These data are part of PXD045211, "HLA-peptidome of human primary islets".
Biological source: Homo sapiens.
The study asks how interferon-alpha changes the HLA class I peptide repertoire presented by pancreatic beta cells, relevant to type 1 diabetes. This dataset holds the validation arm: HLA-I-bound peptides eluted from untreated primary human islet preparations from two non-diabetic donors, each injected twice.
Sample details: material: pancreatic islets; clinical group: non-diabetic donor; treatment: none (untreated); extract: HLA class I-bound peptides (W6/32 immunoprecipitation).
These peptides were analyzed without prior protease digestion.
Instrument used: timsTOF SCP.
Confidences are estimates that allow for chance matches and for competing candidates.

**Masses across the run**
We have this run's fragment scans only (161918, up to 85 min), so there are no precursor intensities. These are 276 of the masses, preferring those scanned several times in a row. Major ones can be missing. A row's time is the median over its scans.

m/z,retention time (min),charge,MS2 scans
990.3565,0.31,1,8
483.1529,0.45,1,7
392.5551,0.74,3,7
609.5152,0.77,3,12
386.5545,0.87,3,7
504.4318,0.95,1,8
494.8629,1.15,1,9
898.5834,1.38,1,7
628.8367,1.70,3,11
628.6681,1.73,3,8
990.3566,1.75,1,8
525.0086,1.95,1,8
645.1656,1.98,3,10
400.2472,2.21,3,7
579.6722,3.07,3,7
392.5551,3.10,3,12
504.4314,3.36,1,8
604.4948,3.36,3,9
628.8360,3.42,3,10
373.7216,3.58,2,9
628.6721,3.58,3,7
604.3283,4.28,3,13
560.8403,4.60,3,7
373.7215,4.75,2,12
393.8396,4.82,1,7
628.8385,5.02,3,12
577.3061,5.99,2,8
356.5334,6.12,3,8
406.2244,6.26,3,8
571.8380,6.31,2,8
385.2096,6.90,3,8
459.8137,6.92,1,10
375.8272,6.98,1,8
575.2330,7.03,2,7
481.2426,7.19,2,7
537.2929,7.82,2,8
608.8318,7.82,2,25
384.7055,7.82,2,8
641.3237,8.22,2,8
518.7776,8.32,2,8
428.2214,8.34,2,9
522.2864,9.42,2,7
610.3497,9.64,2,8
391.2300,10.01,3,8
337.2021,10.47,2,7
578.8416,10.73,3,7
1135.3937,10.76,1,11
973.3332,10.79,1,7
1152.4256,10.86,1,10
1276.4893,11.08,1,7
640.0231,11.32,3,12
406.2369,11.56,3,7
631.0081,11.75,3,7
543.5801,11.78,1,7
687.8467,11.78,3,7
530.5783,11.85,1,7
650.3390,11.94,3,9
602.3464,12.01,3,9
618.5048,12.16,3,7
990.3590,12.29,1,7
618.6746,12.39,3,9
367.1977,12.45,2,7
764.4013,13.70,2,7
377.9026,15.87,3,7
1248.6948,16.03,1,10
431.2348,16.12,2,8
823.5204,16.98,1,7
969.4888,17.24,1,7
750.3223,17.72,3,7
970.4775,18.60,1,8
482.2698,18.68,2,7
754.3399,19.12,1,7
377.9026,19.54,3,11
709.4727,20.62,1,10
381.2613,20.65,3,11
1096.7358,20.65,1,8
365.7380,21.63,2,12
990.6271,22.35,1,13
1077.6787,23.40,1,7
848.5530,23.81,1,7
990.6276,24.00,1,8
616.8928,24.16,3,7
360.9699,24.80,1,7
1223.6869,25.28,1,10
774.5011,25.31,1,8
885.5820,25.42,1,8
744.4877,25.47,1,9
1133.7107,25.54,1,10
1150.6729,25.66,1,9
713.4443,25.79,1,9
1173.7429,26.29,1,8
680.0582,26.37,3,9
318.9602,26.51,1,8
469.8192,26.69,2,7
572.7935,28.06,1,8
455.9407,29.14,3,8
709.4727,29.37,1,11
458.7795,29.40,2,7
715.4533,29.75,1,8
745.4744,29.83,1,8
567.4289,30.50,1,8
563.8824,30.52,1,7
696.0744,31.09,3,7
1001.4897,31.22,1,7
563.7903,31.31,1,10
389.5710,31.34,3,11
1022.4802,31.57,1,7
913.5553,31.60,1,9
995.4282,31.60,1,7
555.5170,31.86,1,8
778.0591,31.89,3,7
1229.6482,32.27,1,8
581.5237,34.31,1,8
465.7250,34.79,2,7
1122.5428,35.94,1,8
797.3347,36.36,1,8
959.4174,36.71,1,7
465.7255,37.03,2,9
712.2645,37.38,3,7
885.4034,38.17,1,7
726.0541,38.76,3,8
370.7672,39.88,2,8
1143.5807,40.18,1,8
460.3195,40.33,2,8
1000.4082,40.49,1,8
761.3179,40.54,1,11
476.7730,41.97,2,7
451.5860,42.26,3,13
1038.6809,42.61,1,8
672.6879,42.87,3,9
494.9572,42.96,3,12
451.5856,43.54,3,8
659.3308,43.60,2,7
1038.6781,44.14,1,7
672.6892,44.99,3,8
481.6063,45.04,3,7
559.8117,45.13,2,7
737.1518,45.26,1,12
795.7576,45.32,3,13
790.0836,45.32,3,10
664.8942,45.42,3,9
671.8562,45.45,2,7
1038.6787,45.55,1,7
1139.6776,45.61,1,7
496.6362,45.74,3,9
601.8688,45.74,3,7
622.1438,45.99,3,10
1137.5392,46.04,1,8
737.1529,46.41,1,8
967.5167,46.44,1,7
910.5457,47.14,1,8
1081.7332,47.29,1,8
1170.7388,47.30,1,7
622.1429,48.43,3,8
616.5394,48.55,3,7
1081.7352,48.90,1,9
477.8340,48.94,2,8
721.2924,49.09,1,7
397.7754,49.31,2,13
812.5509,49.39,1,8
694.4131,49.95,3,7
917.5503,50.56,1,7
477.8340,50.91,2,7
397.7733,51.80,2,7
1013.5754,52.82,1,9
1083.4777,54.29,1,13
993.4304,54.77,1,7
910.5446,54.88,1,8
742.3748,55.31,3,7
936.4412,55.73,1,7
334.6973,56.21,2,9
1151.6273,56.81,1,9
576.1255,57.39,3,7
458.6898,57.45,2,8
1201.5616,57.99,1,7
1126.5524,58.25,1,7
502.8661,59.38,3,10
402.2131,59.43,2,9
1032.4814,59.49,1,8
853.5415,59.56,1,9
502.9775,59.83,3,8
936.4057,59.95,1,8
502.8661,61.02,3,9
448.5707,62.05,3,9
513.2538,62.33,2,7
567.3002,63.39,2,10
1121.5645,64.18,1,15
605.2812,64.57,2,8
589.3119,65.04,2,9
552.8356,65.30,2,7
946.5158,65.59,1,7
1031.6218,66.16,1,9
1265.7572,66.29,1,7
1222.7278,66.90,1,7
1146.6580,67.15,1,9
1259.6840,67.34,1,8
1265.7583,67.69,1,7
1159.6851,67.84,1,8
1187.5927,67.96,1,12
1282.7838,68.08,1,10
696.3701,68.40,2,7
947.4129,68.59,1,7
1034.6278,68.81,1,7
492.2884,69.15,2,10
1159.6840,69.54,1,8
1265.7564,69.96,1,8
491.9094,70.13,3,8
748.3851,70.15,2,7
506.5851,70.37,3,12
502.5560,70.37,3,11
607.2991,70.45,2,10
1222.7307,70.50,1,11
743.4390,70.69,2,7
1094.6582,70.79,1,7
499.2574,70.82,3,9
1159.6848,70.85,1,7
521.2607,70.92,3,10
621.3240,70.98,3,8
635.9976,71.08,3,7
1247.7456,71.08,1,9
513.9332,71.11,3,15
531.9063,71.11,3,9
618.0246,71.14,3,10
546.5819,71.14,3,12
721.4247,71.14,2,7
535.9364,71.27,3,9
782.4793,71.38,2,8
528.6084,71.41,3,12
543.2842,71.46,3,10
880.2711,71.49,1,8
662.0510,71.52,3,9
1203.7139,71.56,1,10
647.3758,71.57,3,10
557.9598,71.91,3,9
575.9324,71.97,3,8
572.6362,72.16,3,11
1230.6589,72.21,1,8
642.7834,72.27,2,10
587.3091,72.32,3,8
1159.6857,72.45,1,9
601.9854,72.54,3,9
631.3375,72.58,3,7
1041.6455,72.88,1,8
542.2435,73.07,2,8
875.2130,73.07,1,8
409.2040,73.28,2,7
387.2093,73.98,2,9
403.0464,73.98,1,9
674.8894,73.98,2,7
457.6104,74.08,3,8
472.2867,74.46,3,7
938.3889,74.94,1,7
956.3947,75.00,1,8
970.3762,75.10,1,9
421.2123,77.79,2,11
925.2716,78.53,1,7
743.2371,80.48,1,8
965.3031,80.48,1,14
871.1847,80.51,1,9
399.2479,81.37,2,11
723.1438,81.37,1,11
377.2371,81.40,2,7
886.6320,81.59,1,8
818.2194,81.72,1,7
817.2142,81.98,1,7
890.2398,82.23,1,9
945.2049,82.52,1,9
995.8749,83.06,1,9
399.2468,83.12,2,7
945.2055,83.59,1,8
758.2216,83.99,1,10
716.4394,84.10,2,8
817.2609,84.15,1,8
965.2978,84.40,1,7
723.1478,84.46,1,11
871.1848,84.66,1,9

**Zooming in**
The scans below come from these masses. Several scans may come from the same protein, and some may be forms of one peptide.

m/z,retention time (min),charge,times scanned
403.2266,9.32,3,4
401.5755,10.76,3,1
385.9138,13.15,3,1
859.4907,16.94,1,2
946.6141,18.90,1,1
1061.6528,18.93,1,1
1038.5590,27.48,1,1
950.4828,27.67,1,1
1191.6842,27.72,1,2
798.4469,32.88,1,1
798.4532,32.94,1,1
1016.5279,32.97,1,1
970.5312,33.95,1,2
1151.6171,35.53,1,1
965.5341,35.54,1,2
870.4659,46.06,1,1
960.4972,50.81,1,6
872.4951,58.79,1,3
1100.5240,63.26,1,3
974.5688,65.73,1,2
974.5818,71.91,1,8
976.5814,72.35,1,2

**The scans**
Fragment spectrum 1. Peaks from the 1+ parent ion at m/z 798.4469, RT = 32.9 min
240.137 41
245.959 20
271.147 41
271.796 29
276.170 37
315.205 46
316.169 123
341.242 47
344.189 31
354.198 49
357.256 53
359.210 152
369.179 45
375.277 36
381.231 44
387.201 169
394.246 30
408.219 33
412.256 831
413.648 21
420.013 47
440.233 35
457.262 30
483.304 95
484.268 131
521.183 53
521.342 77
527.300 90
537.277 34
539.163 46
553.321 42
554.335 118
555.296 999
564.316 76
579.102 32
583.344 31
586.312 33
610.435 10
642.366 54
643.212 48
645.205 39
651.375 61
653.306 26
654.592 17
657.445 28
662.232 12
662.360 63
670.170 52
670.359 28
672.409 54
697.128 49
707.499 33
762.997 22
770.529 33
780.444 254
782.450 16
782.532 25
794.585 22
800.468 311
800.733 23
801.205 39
Peptide matches:
  FPAAPAPK: 99%
Source protein: RNA-binding protein 47 (RBM47, A0AV96)
Assigned peaks: b6 (555.296), y4 (412.256), prec-H2O (780.444), b4 (387.201), a4 (359.210), b5 (484.268), b3 (316.169), y6 (554.335), y5 (483.304), a6 (527.300), y7 (651.375), y3 (315.205), int(PAA) (240.137), b6-H2O (537.277), y4-H2O (394.246)

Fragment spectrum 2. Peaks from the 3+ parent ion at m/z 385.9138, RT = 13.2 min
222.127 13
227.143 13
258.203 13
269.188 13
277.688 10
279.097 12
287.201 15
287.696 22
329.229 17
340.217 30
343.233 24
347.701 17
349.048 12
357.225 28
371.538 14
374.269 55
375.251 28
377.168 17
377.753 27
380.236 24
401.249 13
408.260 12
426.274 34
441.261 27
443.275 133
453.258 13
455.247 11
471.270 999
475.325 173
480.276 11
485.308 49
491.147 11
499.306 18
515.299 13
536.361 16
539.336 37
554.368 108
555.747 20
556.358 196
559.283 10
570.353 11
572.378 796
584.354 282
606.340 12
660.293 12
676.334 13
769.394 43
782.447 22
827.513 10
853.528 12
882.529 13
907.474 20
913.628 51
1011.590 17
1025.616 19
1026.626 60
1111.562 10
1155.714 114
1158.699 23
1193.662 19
Peptide matches:
  RISNLPTVKK: 99%
Source protein: Glutathione S-transferase A1 (GSTA1, P08263) (or a close relative)
Assigned peaks: b4 (471.270), y5 (572.378), b5 (584.354), a5 (556.358), y4 (475.325), a4 (443.275), prec (1155.714), y5-H2O (554.368), y3 (374.269), int(PTVK) (426.274), b3 (357.225), b8 2+ (441.261), prec-NH3 3+ (380.236), y6 2+ (343.233), b7 (782.447), a3 (329.229), b4-H2O (453.258), y5-H2O 2+ (277.688)

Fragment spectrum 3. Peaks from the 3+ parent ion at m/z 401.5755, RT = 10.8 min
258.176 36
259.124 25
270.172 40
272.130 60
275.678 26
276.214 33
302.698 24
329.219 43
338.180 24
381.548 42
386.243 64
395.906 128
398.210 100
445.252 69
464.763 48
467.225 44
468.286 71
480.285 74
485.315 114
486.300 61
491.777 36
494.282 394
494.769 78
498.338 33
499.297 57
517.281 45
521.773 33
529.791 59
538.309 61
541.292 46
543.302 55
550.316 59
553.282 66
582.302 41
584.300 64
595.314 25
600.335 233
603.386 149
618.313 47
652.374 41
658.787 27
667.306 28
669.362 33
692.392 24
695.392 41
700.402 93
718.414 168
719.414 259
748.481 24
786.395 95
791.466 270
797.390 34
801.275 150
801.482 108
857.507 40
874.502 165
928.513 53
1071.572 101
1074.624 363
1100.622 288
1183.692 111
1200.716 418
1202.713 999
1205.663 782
Peptide matches:
  KSLGVDSQIKK: 99%
Source protein: Phospholipase A-2-activating protein (PLAA, Q9Y263)
Assigned peaks: prec (1202.713), y10 (1074.624), b6 (600.335), y6 (718.414), y8 (874.502), y5 (603.386), prec-NH3 3+ (395.906), b5 (485.315), y6-H2O (700.402), b5-NH3 (468.286), b4 (386.243), int(GVD) (272.130), b9 (928.513), b9 2+ (464.763), b3 (329.219), y4-H2O (498.338), b7-H2O (669.362)

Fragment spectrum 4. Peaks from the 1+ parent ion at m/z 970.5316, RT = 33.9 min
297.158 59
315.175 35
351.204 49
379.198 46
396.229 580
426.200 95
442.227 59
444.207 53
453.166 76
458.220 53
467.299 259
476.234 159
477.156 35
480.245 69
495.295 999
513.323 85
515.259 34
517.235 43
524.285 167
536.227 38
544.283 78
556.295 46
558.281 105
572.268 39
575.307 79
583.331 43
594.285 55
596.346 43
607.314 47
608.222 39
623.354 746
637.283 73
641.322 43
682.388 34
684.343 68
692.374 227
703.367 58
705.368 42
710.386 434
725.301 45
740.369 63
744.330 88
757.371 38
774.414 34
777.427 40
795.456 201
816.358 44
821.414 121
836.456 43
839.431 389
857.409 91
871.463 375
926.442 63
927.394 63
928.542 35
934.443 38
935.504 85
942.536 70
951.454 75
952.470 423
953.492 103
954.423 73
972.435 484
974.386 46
Peptide matches:
  VPAQVQSEI: 99%
Source protein: E3 ubiquitin-protein ligase RNF34 (RNF34, Q969K3)
Assigned peaks: b5 (495.295), b6 (623.354), b4 (396.229), b7 (710.386), b8 (839.431), y8 (871.463), a5 (467.299), b7-H2O (692.374), int(PAQVQ) (524.285), y4 (476.234), b8-H2O (821.414), y5-NH3 (558.281), prec-NH3 (953.492), y5 (575.307), int(PAQ) (297.158), y6 (703.367), y4-H2O (458.220), int(VQSE) (444.207), b4-NH3 (379.198), y7-NH3 (757.371), y7 (774.414), a7 (682.388)

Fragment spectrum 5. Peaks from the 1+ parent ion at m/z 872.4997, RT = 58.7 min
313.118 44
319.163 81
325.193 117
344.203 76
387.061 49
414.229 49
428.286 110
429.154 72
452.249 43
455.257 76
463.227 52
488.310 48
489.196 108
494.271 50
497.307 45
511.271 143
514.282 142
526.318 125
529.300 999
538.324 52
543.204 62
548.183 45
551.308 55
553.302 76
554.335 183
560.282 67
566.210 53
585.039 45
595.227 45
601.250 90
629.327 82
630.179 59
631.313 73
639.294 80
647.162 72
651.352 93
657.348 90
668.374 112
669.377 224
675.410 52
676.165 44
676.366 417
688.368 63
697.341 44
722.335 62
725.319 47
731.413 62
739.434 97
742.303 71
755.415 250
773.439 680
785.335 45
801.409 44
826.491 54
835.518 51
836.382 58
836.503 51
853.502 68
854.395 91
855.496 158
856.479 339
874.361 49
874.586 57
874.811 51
Peptide matches:
  VPFPLNSV: 99%
Source protein: GPI ethanolamine phosphate transferase 1 (PIGN, O95427)
Assigned peaks: y5 (529.300), y7 (773.439), y6 (676.366), b7 (755.415), b5 (554.335), int(PLN) (325.193), b6 (668.374), b6-NH3 (651.352), y3 (319.163), b3 (344.203), y4-H2O (414.229)

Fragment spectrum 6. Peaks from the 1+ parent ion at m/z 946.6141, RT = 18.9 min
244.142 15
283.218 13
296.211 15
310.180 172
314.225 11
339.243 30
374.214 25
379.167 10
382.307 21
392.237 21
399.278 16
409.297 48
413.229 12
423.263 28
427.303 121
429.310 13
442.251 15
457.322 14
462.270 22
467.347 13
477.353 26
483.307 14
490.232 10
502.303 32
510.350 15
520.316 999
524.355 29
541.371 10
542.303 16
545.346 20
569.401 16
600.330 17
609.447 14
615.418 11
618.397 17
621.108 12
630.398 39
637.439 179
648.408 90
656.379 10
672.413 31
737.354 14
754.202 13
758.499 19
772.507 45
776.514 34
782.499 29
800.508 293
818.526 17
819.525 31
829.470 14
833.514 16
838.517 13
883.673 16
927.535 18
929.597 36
Peptide matches:
  LGKKPIYK: 99%
Source protein: Syndecan-4 (SDC4, P31431)
Assigned peaks: y4 (520.316), b7 (800.508), b6 (637.439), y2 (310.180), b4 (427.303), y5 (648.408), b4-H2O (409.297), a7 (772.507), prec-NH3 (929.597), y6 (776.514), y4-H2O (502.303), int(KPI) (339.243), b5 (524.355), b7-H2O (782.499), y3 (423.263), int(PIY) (374.214), y7 (833.514), a6 (609.447), int(GKK) (314.225)

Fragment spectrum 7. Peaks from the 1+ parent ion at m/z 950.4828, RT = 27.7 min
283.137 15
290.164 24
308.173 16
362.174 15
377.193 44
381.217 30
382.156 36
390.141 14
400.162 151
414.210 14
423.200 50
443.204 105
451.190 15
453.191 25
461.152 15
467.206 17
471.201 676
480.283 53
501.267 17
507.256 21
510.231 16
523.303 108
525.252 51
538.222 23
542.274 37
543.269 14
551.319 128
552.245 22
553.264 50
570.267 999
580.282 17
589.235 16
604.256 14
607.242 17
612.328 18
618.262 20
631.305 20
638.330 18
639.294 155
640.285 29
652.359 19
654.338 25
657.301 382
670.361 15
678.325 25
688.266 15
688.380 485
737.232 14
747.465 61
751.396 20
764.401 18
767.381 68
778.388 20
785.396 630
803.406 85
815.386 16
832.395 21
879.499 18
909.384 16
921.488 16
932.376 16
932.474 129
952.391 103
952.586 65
Peptide matches:
  FDHAVSKF: 99%
Source protein: Long-chain-fatty-acid--CoA ligase 4 (ACSL4, O60488)
Assigned peaks: b5 (570.267), b4 (471.201), b7 (785.396), y6 (688.380), b6 (657.301), b6-H2O (639.294), b3 (400.162), y5 (551.319), a4 (443.204), y7 (803.406), b7-H2O (767.381), y4 (480.283), int(DHAV) (423.200), a5 (542.274), y3 (381.217), b4-H2O (453.191), int(HAV) (308.173), a5 13C (543.269)

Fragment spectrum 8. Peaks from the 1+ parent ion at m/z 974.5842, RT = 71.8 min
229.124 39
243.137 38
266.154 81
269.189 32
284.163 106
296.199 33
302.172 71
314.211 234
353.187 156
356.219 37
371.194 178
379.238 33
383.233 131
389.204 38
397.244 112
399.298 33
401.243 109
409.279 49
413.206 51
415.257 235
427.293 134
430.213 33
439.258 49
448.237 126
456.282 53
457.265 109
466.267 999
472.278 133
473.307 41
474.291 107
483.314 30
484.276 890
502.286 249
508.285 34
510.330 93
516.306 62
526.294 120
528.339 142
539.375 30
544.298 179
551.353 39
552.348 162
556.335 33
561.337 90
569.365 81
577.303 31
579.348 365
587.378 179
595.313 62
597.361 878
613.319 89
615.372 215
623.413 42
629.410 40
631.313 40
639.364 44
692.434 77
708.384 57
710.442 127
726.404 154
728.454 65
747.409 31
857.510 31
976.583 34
Peptide matches:
  SLISTILEV: 99%
Source protein: Phospholipase A-2-activating protein (PLAA, Q9Y263)
Assigned peaks: b5-H2O (484.276), b6-H2O (597.361), b5 (502.286), int(LIST) (415.257), b3 (314.211), b6 (615.372), a6 (587.378), b4-H2O (383.233), b7-H2O (710.442), int(TILE) (457.265), b4 (401.243), a5 (474.291), int(IST-H2O) (284.163), int(IST) (302.172), b7 (728.454), y4 (473.307), y2-H2O (229.124), int(ILE) (356.219), y5-H2O (556.335), b8 (857.510)

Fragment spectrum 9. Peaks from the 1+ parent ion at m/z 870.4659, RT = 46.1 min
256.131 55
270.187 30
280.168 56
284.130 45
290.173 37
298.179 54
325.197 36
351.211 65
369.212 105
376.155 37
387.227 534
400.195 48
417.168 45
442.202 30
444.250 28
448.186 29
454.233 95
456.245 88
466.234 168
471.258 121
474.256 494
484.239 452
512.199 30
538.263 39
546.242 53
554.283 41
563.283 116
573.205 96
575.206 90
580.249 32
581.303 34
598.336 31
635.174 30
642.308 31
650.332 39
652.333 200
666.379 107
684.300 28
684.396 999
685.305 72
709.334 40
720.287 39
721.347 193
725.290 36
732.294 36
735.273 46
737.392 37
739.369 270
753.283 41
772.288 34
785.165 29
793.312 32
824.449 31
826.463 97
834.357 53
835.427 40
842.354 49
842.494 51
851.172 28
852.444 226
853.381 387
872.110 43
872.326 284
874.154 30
Peptide matches:
  DAPISPASI: 99%
Source protein: Transducin-like enhancer protein 4 (TLE4, Q04727)
Assigned peaks: y7 (684.396), y4 (387.227), y5 (474.256), b5 (484.239), b8 (739.369), prec-H2O (852.444), b7 (652.333), b8-H2O (721.347), b5-H2O (466.234), b6-H2O (563.283), y7-H2O (666.379), y4-H2O (369.212), y5-H2O (456.245), int(PIS-H2O) (280.168), a3 (256.131), int(PIS) (298.179), b3 (284.130), y3 (290.173), b6 (581.303)

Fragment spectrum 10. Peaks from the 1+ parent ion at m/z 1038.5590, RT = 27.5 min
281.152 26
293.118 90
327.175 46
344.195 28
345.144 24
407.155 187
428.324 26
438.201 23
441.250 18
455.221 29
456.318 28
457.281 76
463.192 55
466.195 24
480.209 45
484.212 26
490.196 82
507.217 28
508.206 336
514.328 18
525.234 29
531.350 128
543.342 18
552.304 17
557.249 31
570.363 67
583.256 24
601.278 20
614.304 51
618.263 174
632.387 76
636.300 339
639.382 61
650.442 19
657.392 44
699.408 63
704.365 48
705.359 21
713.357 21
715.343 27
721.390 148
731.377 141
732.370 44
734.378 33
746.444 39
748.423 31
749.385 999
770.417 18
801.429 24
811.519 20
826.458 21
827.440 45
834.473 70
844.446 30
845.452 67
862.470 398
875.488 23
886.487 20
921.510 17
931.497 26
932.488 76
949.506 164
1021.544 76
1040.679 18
Peptide matches:
  YENTKLLSA: 99%
Source protein: Tetraspanin-8 (TSPAN8, P19075)
Assigned peaks: b6 (749.385), b7 (862.470), b5 (636.300), b4 (508.206), b3 (407.155), b8 (949.506), a6 (721.390), b6-H2O (731.377), y5 (531.350), b2 (293.118), b4-H2O (490.196), int(NTKL) (457.281), a7 (834.473), b7-NH3 (845.452), a4 (480.209), b6-H2O 13C (732.370), y7 (746.444), int(NTK) (344.195), int(TKLL) (456.318), b8-H2O (931.497), int(ENT) (345.144), y8 (875.488), y5-NH3 (514.328), a8 (921.510)

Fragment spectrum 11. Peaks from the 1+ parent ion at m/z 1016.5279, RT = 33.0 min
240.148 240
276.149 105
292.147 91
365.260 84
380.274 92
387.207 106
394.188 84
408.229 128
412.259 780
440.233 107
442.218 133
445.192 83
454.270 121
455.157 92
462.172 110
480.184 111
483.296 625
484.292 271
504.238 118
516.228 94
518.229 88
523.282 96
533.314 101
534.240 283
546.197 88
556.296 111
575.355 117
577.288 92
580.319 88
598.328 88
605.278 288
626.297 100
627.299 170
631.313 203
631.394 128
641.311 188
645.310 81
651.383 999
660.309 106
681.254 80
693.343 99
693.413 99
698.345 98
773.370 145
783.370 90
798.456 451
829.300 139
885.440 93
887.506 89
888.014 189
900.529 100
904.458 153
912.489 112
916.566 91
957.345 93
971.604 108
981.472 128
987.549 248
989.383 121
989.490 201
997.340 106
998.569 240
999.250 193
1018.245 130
Compared with scan 1, the neutral mass is about 218.08 Da heavier. Shared peaks include scan 1's y4, y5 and y7. Moved by the same mass: scan 1's b3 to 534.240 (b5 here), b4 to 605.278 (b6 here), b6 to 773.370 (b8 here).
Peptide matches:
  SMFPAAPAPK: 98%
Source protein: RNA-binding protein 47 (RBM47, A0AV96)
Assigned peaks: y7 (651.383), y4 (412.259), y5 (483.296), y8 (798.456), b6 (605.278), b5 (534.240), y5 13C (484.292), b8 (773.370), int(PAAPA) (408.229), int(FPAA) (387.207), b5-H2O (516.228), a6 (577.288)

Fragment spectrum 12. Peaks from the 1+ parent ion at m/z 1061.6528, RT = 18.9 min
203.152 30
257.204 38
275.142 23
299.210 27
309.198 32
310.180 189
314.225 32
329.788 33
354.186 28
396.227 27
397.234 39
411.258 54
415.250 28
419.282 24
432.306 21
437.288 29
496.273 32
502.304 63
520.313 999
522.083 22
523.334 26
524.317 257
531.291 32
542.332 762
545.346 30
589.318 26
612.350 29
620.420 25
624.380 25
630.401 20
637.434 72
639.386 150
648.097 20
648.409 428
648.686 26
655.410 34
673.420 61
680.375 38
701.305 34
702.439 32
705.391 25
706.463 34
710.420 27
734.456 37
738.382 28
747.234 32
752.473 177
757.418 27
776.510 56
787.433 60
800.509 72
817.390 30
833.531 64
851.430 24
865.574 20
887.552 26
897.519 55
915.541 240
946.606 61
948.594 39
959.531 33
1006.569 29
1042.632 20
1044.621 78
Compared with scan 6, the neutral mass is about 115.04 Da heavier. Recurring here: that scan's y2, y4, y5, y6 and y7. Shifted by that mass: scan 6's b4 to 542.332 (b5 here), b5 to 639.386 (b6 here), b6 to 752.473 (b7 here), b7 to 915.541 (b8 here).
Peptide matches:
  DLGKKPIYK: 99%
Source protein: Syndecan-4 (SDC4, P31431)
Assigned peaks: y4 (520.313), b5 (542.332), y5 (648.409), b5-H2O (524.317), b8 (915.541), y2 (310.180), b7 (752.473), b6 (639.386), prec-NH3 (1044.621), y7 (833.531), y4-H2O (502.304), y8 (946.606), y6 (776.510), b8-H2O (897.519), int(KK) (257.204), b7-H2O (734.456), int(GKK) (314.225), b4-H2O (396.227), int(LGK) (299.210), a8 (887.552)

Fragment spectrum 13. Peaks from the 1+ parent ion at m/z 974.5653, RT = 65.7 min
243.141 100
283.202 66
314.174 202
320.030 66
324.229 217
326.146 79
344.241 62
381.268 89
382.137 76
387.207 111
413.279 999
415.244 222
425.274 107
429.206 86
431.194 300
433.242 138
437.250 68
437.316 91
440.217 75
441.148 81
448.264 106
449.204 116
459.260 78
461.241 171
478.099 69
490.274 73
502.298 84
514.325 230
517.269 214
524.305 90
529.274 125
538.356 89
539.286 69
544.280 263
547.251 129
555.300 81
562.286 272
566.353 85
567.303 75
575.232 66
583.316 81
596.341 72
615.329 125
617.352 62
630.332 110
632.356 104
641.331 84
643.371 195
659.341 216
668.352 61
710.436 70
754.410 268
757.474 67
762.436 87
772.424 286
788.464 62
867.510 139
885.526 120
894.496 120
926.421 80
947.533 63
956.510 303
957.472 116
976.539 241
Peptide matches:
  IEAFTPLLA: 99%
Source protein: DNA polymerase alpha subunit B (POLA2, Q14181)
Assigned peaks: y4 (413.279), b7 (772.424), b5 (562.286), b7-H2O (754.410), b5-H2O (544.280), y5 (514.325), int(PLL) (324.229), b6 (659.341), b3 (314.174), y6-H2O (643.371), b4 (461.241), b8-H2O (867.510), a4 (433.242), b8 (885.526), int(EAFT) (449.204), int(TPLL) (425.274), b2 (243.141), b6-H2O (641.331), int(FTPL) (459.260)

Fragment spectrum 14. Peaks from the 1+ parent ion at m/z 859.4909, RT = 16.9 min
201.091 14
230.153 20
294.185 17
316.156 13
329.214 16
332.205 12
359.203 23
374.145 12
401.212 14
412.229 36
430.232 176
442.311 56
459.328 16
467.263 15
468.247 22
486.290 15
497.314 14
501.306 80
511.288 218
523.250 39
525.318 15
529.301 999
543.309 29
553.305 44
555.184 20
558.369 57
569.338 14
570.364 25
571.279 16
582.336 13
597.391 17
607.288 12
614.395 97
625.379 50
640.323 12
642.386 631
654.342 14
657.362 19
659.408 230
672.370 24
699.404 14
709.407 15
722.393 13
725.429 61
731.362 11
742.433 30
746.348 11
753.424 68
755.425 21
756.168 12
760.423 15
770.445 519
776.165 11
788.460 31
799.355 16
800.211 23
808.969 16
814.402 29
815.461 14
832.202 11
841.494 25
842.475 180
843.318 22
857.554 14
Peptide matches:
  AETKVLQA: 99%
Source protein: Protein ZNRD2 (ZNRD2, O60232)
Assigned peaks: b5 (529.301), b6 (642.386), b7 (770.445), y6 (659.408), b5-H2O (511.288), prec-NH3 (842.475), b4 (430.232), a6 (614.395), a5 (501.306), b7-NH3 (753.424), y5 (558.369), int(TKVL) (442.311), b4-H2O (412.229), y7 (788.460), prec-H2O (841.494), int(TK) (230.153), b2 (201.091)

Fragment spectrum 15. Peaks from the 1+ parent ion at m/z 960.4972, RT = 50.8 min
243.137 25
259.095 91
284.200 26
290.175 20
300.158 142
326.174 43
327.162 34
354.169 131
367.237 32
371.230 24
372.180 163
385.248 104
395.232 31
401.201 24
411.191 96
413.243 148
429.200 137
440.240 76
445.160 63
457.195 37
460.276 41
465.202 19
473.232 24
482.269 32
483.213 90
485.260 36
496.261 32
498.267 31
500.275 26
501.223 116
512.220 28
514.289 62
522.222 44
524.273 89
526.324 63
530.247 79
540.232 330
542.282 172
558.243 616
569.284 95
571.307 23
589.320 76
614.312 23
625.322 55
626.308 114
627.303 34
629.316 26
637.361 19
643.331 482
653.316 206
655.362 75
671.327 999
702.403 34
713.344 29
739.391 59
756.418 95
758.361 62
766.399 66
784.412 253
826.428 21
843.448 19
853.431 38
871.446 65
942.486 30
Peptide matches:
  EEIEGLISA: 99%
Source protein: Alpha-actinin-4 (ACTN4, O43707)
Assigned peaks: b6 (671.327), b5 (558.243), a6 (643.331), b5-H2O (540.232), b7 (784.412), b6-H2O (653.316), b3 (372.180), int(IEGL) (413.243), int(IEG) (300.158), int(EIEG) (429.200), b4 (501.223), y4-H2O (385.248), a7 (756.418), b2 (259.095), b4-H2O (483.213), a5 (530.247), y6 (589.320), b7-H2O (766.399), b8 (871.446), y5 (460.276), b8-H2O (853.431), y7 (702.403), prec-H2O (942.486), int(GLI) (284.200), int(EI) (243.137), a4 (473.232), int(GLIS) (371.230), y6-H2O (571.307), y3 (290.175), a8 (843.448)

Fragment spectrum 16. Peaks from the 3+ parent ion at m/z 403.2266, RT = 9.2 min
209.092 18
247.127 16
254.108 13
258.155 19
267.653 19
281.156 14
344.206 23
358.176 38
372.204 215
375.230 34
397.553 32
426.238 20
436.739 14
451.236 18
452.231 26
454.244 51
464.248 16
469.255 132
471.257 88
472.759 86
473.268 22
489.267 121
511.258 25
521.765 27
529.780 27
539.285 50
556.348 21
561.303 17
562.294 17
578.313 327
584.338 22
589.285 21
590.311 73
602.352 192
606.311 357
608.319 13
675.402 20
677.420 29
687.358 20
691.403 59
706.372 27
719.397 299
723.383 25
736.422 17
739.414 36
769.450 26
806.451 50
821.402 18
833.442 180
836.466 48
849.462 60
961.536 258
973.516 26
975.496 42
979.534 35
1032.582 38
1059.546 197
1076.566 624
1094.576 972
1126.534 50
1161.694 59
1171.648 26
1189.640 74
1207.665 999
Peptide matches:
  TRNPHLNKDL: 99%
Source protein: NADP-dependent malic enzyme (ME1, P48163)
Assigned peaks: prec (1207.665), b9 (1076.566), b5 (606.311), a5 (578.313), b6 (719.397), b8 (961.536), b3 (372.204), b9-NH3 (1059.546), y5 (602.352), b7 (833.442), b4 (469.255), y4 (489.267), y4-H2O (471.257), b8-NH3 2+ (472.759), a6 (691.403), y7 (836.466), int(NKD) (358.176), y6 (739.414), y3 (375.230), prec-NH3 3+ (397.553), b9-H2O 2+ (529.780), b4-NH3 (452.231), a3 (344.206), y5-H2O (584.338), b8-NH3 2+ 13C (473.268), b5-NH3 (589.285), b2 (258.155), b4-H2O (451.236), y2 (247.127)

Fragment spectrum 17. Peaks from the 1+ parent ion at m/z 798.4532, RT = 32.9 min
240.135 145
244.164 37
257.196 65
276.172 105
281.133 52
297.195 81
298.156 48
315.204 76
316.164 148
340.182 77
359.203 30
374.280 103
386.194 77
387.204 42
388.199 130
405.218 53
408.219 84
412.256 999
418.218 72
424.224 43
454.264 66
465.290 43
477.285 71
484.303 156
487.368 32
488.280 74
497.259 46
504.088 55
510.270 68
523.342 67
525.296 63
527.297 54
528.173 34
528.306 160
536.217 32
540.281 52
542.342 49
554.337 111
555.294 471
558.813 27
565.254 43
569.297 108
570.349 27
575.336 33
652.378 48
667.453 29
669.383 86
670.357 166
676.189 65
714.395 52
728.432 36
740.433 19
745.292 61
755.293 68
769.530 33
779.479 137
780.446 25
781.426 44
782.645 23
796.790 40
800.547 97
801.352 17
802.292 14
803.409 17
The same precursor as scan 1 and at about the same time. The peaks in common include that scan's b3, b4, b6, y3, y4 and y6.
Peptide matches:
  FPAAPAPK: 99%
Source protein: RNA-binding protein 47 (RBM47, A0AV96)
Assigned peaks: y4 (412.256), b6 (555.294), b3 (316.164), int(PAA) (240.135), y6 (554.337), int(PAAPA) (408.219), y3-H2O (297.195), y3 (315.204), a6 (527.297), prec-NH3 (781.426), b4 (387.204), y2 (244.164), a4 (359.203), prec-H2O (780.446)

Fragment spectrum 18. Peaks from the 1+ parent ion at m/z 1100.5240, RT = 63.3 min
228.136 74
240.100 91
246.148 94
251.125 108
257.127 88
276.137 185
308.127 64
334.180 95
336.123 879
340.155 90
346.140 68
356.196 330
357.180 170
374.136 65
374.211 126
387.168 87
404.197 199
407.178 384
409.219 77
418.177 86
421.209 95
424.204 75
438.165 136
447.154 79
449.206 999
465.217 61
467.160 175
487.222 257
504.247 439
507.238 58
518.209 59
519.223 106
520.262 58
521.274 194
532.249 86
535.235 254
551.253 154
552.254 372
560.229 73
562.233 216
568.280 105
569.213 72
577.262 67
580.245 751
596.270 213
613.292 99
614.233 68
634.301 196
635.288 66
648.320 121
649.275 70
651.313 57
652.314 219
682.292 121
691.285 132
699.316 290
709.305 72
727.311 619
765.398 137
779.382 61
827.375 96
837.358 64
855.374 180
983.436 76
Peptide matches:
  DGYLMFQQV: 99%
Source protein: Glutathione S-transferase A1 (GSTA1, P08263) (or a close relative)
Assigned peaks: b4 (449.206), b3 (336.123), b5 (580.245), b6 (727.311), y4-NH3 (504.247), int(MFQ) (407.178), a5 (552.254), y3-H2O (356.196), a6 (699.316), int(MFQQ) (535.235), y5 (652.314), b5-H2O (562.233), int(FQQ) (404.197), y4 (521.274), int(FQ) (276.137), b7 (855.374), y6 (765.398), y3 (374.211), a7 (827.375), int(GYL) (334.180), a4 (421.209), y2 (246.148), int(QQ) (257.127), b8 (983.436), y2-H2O (228.136), b6-H2O (709.305), y5-NH3 (635.288), a3 (308.127), b7-H2O (837.358), int(GYLM) (465.217), int(LMFQ) (520.262)

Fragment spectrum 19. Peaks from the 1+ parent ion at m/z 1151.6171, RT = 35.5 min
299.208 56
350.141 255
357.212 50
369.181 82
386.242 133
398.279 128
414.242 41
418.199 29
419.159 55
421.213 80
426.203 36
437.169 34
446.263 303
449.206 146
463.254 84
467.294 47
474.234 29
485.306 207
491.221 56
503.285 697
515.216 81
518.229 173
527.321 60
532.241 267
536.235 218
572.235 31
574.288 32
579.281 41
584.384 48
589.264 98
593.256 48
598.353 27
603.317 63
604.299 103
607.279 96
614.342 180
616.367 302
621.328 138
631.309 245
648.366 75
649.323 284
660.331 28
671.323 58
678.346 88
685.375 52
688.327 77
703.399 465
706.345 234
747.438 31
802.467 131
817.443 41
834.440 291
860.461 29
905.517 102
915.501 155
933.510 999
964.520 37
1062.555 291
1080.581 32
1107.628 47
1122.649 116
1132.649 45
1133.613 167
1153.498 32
Peptide matches:
  GEYVSLGKVEA: 99%
Source protein: Long-chain-fatty-acid--CoA ligase 4 (ACSL4, O60488) (or a close relative)
Assigned peaks: b9 (933.510), y5 (503.285), y7 (703.399), y4 (446.263), y6 (616.367), b8 (834.440), b10 (1062.555), b6 (649.323), b6-H2O (631.309), b7 (706.345), b5 (536.235), b5-H2O (518.229), b9-H2O (915.501), b4 (449.206), a6 (621.328), int(SLGK) (386.242), y8 (802.467), int(LGKV) (398.279), a9 (905.517), a7 (678.346), int(YVSL) (463.254), a4 (421.213), b7-H2O (688.327), int(LGK) (299.208), int(KVE) (357.212), int(GKVE) (414.242), y6-H2O (598.353)

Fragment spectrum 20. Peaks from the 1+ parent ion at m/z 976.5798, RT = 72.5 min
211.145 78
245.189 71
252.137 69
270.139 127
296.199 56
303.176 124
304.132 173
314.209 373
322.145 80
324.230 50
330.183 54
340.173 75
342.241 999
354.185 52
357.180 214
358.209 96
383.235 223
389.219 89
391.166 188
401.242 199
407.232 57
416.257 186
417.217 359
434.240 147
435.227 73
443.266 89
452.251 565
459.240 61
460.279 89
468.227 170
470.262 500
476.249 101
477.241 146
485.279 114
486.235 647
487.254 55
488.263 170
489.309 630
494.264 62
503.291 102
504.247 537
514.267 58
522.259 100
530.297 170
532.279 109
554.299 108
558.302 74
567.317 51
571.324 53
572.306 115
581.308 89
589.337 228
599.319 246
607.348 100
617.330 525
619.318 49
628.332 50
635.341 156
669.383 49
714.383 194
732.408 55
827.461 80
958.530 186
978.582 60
Peptide matches:
  SLISSFPLL: 99%
Source protein: Glutathione S-transferase A1 (GSTA1, P08263) (or a close relative)
Assigned peaks: y3 (342.241), y4 (489.309), b6-H2O (617.330), b5-H2O (470.262), b3 (314.209), b4-H2O (383.235), b4 (401.242), b7-H2O (714.383), int(SSF-H2O) (304.132), b6 (635.341), a6 (607.348), int(FPL) (358.209), int(SSF) (322.145), b8-H2O (827.461), int(ISSF) (435.227), y2 (245.189), b7 (732.408), y3-H2O (324.230)

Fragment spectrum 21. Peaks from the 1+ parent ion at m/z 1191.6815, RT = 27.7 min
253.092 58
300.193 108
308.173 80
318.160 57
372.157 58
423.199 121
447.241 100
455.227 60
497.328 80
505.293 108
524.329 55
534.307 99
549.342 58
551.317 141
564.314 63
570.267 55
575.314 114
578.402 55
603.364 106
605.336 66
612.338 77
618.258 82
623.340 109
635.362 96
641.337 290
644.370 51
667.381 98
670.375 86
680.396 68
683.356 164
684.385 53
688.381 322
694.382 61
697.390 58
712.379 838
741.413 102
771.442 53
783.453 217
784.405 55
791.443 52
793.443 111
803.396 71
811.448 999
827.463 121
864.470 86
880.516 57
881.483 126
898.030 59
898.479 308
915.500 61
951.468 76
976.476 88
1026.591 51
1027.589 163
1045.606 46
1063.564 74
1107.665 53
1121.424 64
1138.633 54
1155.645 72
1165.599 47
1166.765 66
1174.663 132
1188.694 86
Relative to scan 7, this peptide measures about 241.20 Da heavier. Recurring here: that scan's y5, y6 and y7. Shifted by that mass: that scan's b5 to 811.448 (b7 here), b6 to 898.479 (b8 here), b7 to 1026.591 (b9 here).
Peptide matches:
  KLFDHAVSKF: 90%
Source protein: Long-chain-fatty-acid--CoA ligase 4 (ACSL4, O60488)
Assigned peaks: b7 (811.448), b6 (712.379), y6 (688.381), b8 (898.479), b5 (641.337), a7 (783.453), y5 (551.317), int(DHAV) (423.199), b7-H2O (793.443), b5-H2O (623.340), y5-NH3 (534.307), y6-H2O (670.375), int(HAV) (308.173), y9 (1063.564), y7 (803.396), b6-H2O (694.382), int(DH) (253.092), a6 (684.385), b9 (1026.591)

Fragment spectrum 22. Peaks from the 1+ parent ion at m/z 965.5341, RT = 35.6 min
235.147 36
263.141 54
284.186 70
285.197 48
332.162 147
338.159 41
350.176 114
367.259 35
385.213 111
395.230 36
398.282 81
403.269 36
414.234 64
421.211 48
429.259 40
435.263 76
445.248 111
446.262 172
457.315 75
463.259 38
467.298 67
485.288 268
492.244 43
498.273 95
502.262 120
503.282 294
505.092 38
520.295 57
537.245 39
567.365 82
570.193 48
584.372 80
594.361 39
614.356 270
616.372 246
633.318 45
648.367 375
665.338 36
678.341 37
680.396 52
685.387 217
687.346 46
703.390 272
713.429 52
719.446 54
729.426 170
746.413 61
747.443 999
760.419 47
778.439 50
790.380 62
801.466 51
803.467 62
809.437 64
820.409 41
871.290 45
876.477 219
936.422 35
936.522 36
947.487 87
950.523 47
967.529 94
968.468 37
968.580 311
Compared with scan 19, the neutral mass is about 186.08 Da lighter. The peaks in common include scan 19's y4, y5, y6 and y7. Shifted by that mass: scan 19's b8 to 648.367 (b6 here), b9 to 747.443 (b7 here), b10 to 876.477 (b8 here).
Peptide matches:
  YVSLGKVEA: 99%
Source protein: Long-chain-fatty-acid--CoA ligase 4 (ACSL4, O60488) (or a close relative)
Assigned peaks: b7 (747.443), b6 (648.367), y5 (503.282), y7 (703.390), y5-H2O (485.288), y6 (616.372), b8 (876.477), y7-H2O (685.387), y4 (446.262), b7-H2O (729.426), b5-H2O (502.262), b3 (350.176), b4-H2O (445.248), int(LGKV) (398.282), a4 (435.263), int(GKVE) (414.234), b5 (520.295), a7 (719.446), b2 (263.141), int(GKV) (285.197), b4 (463.259), a2 (235.147)

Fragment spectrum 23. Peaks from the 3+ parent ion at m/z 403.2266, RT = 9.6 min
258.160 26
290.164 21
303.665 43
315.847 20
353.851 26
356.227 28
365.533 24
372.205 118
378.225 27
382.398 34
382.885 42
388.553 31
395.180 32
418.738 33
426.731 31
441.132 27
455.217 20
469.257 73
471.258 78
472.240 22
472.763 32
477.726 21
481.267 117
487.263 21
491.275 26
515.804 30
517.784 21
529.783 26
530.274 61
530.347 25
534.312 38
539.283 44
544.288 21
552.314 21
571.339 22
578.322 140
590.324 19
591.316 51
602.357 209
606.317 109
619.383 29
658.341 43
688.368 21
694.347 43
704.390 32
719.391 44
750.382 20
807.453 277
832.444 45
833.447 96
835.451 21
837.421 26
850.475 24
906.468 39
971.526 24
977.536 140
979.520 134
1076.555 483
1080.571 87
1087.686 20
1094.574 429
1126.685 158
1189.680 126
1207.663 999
Same precursor as scan 16 and at about the same time. Shared peaks include scan 16's b2, b3, b4, b5, b6, b7, b9 and y5.
Peptide matches:
  TRNPHLNKDL: 99%
Source protein: NADP-dependent malic enzyme (ME1, P48163)
Assigned peaks: prec (1207.663), b9 (1076.555), y5 (602.357), a5 (578.322), b3 (372.205), b8 2+ (481.267), b5 (606.317), b7 (833.447), y4-H2O (471.258), b4 (469.257), b9-NH3 2+ (530.274), b6 (719.391), b5 2+ (303.665), y7 2+ (418.738), b8-NH3 2+ (472.763), int(LNK) (356.227), b9-H2O 2+ (529.783), b2 (258.160), y4-NH3 (472.240)

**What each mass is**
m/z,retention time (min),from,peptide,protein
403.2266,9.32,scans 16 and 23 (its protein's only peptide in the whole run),TRNPHLNKDL,ME1 (rests on one peptide)
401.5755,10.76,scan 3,KSLGVDSQIKK,PLAA
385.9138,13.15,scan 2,RISNLPTVKK,GSTA1 (or a close relative)
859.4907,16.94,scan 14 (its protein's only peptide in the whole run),AETKVLQA,ZNRD2 (rests on one peptide)
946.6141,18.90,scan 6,LGKKPIYK,SDC4
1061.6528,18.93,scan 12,DLGKKPIYK,SDC4
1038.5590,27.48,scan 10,YENTKLLSA,TSPAN8
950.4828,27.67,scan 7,FDHAVSKF,ACSL4
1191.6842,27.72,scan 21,KLFDHAVSKF,ACSL4
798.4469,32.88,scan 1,FPAAPAPK,RBM47
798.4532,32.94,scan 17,FPAAPAPK,RBM47
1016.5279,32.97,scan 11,SMFPAAPAPK,RBM47
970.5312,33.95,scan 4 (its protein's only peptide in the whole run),VPAQVQSEI,RNF34 (rests on one peptide)
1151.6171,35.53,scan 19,GEYVSLGKVEA,ACSL4 (or a close relative)
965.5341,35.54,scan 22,YVSLGKVEA,ACSL4 (or a close relative)
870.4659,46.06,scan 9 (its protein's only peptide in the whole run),DAPISPASI,TLE4 (rests on one peptide)
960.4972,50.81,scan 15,EEIEGLISA,ACTN4
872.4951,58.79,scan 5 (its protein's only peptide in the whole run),VPFPLNSV,PIGN (rests on one peptide)
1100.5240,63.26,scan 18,DGYLMFQQV,GSTA1 (or a close relative)
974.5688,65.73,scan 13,IEAFTPLLA,POLA2
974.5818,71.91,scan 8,SLISTILEV,PLAA
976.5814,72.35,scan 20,SLISSFPLL,GSTA1 (or a close relative)

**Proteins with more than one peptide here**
- Scans 1, 11 and 17: 2 peptides of RNA-binding protein 47 (RBM47, A0AV96). These scans cover residues 454-463 of its 593 residues.
- Scans 2, 18 and 20: 3 peptides of Glutathione S-transferase A1 (GSTA1, P08263). These scans cover residues 47-55, 173-181 and 187-196 of its 222 residues. Each could also come from a close relative.
- Scans 3 and 8: 2 peptides of Phospholipase A-2-activating protein (PLAA, Q9Y263). These scans cover residues 727-735 and 764-774 of its 795 residues.
- Scans 6 and 12: 2 peptides of Syndecan-4 (SDC4, P31431). These scans cover residues 181-189 of its 198 residues.
- Scans 7, 19, 21 and 22: 4 peptides of Long-chain-fatty-acid--CoA ligase 4 (ACSL4, O60488). These scans cover residues 81-90 and 580-590 of its 711 residues. 2 of the peptides could also come from a close relative.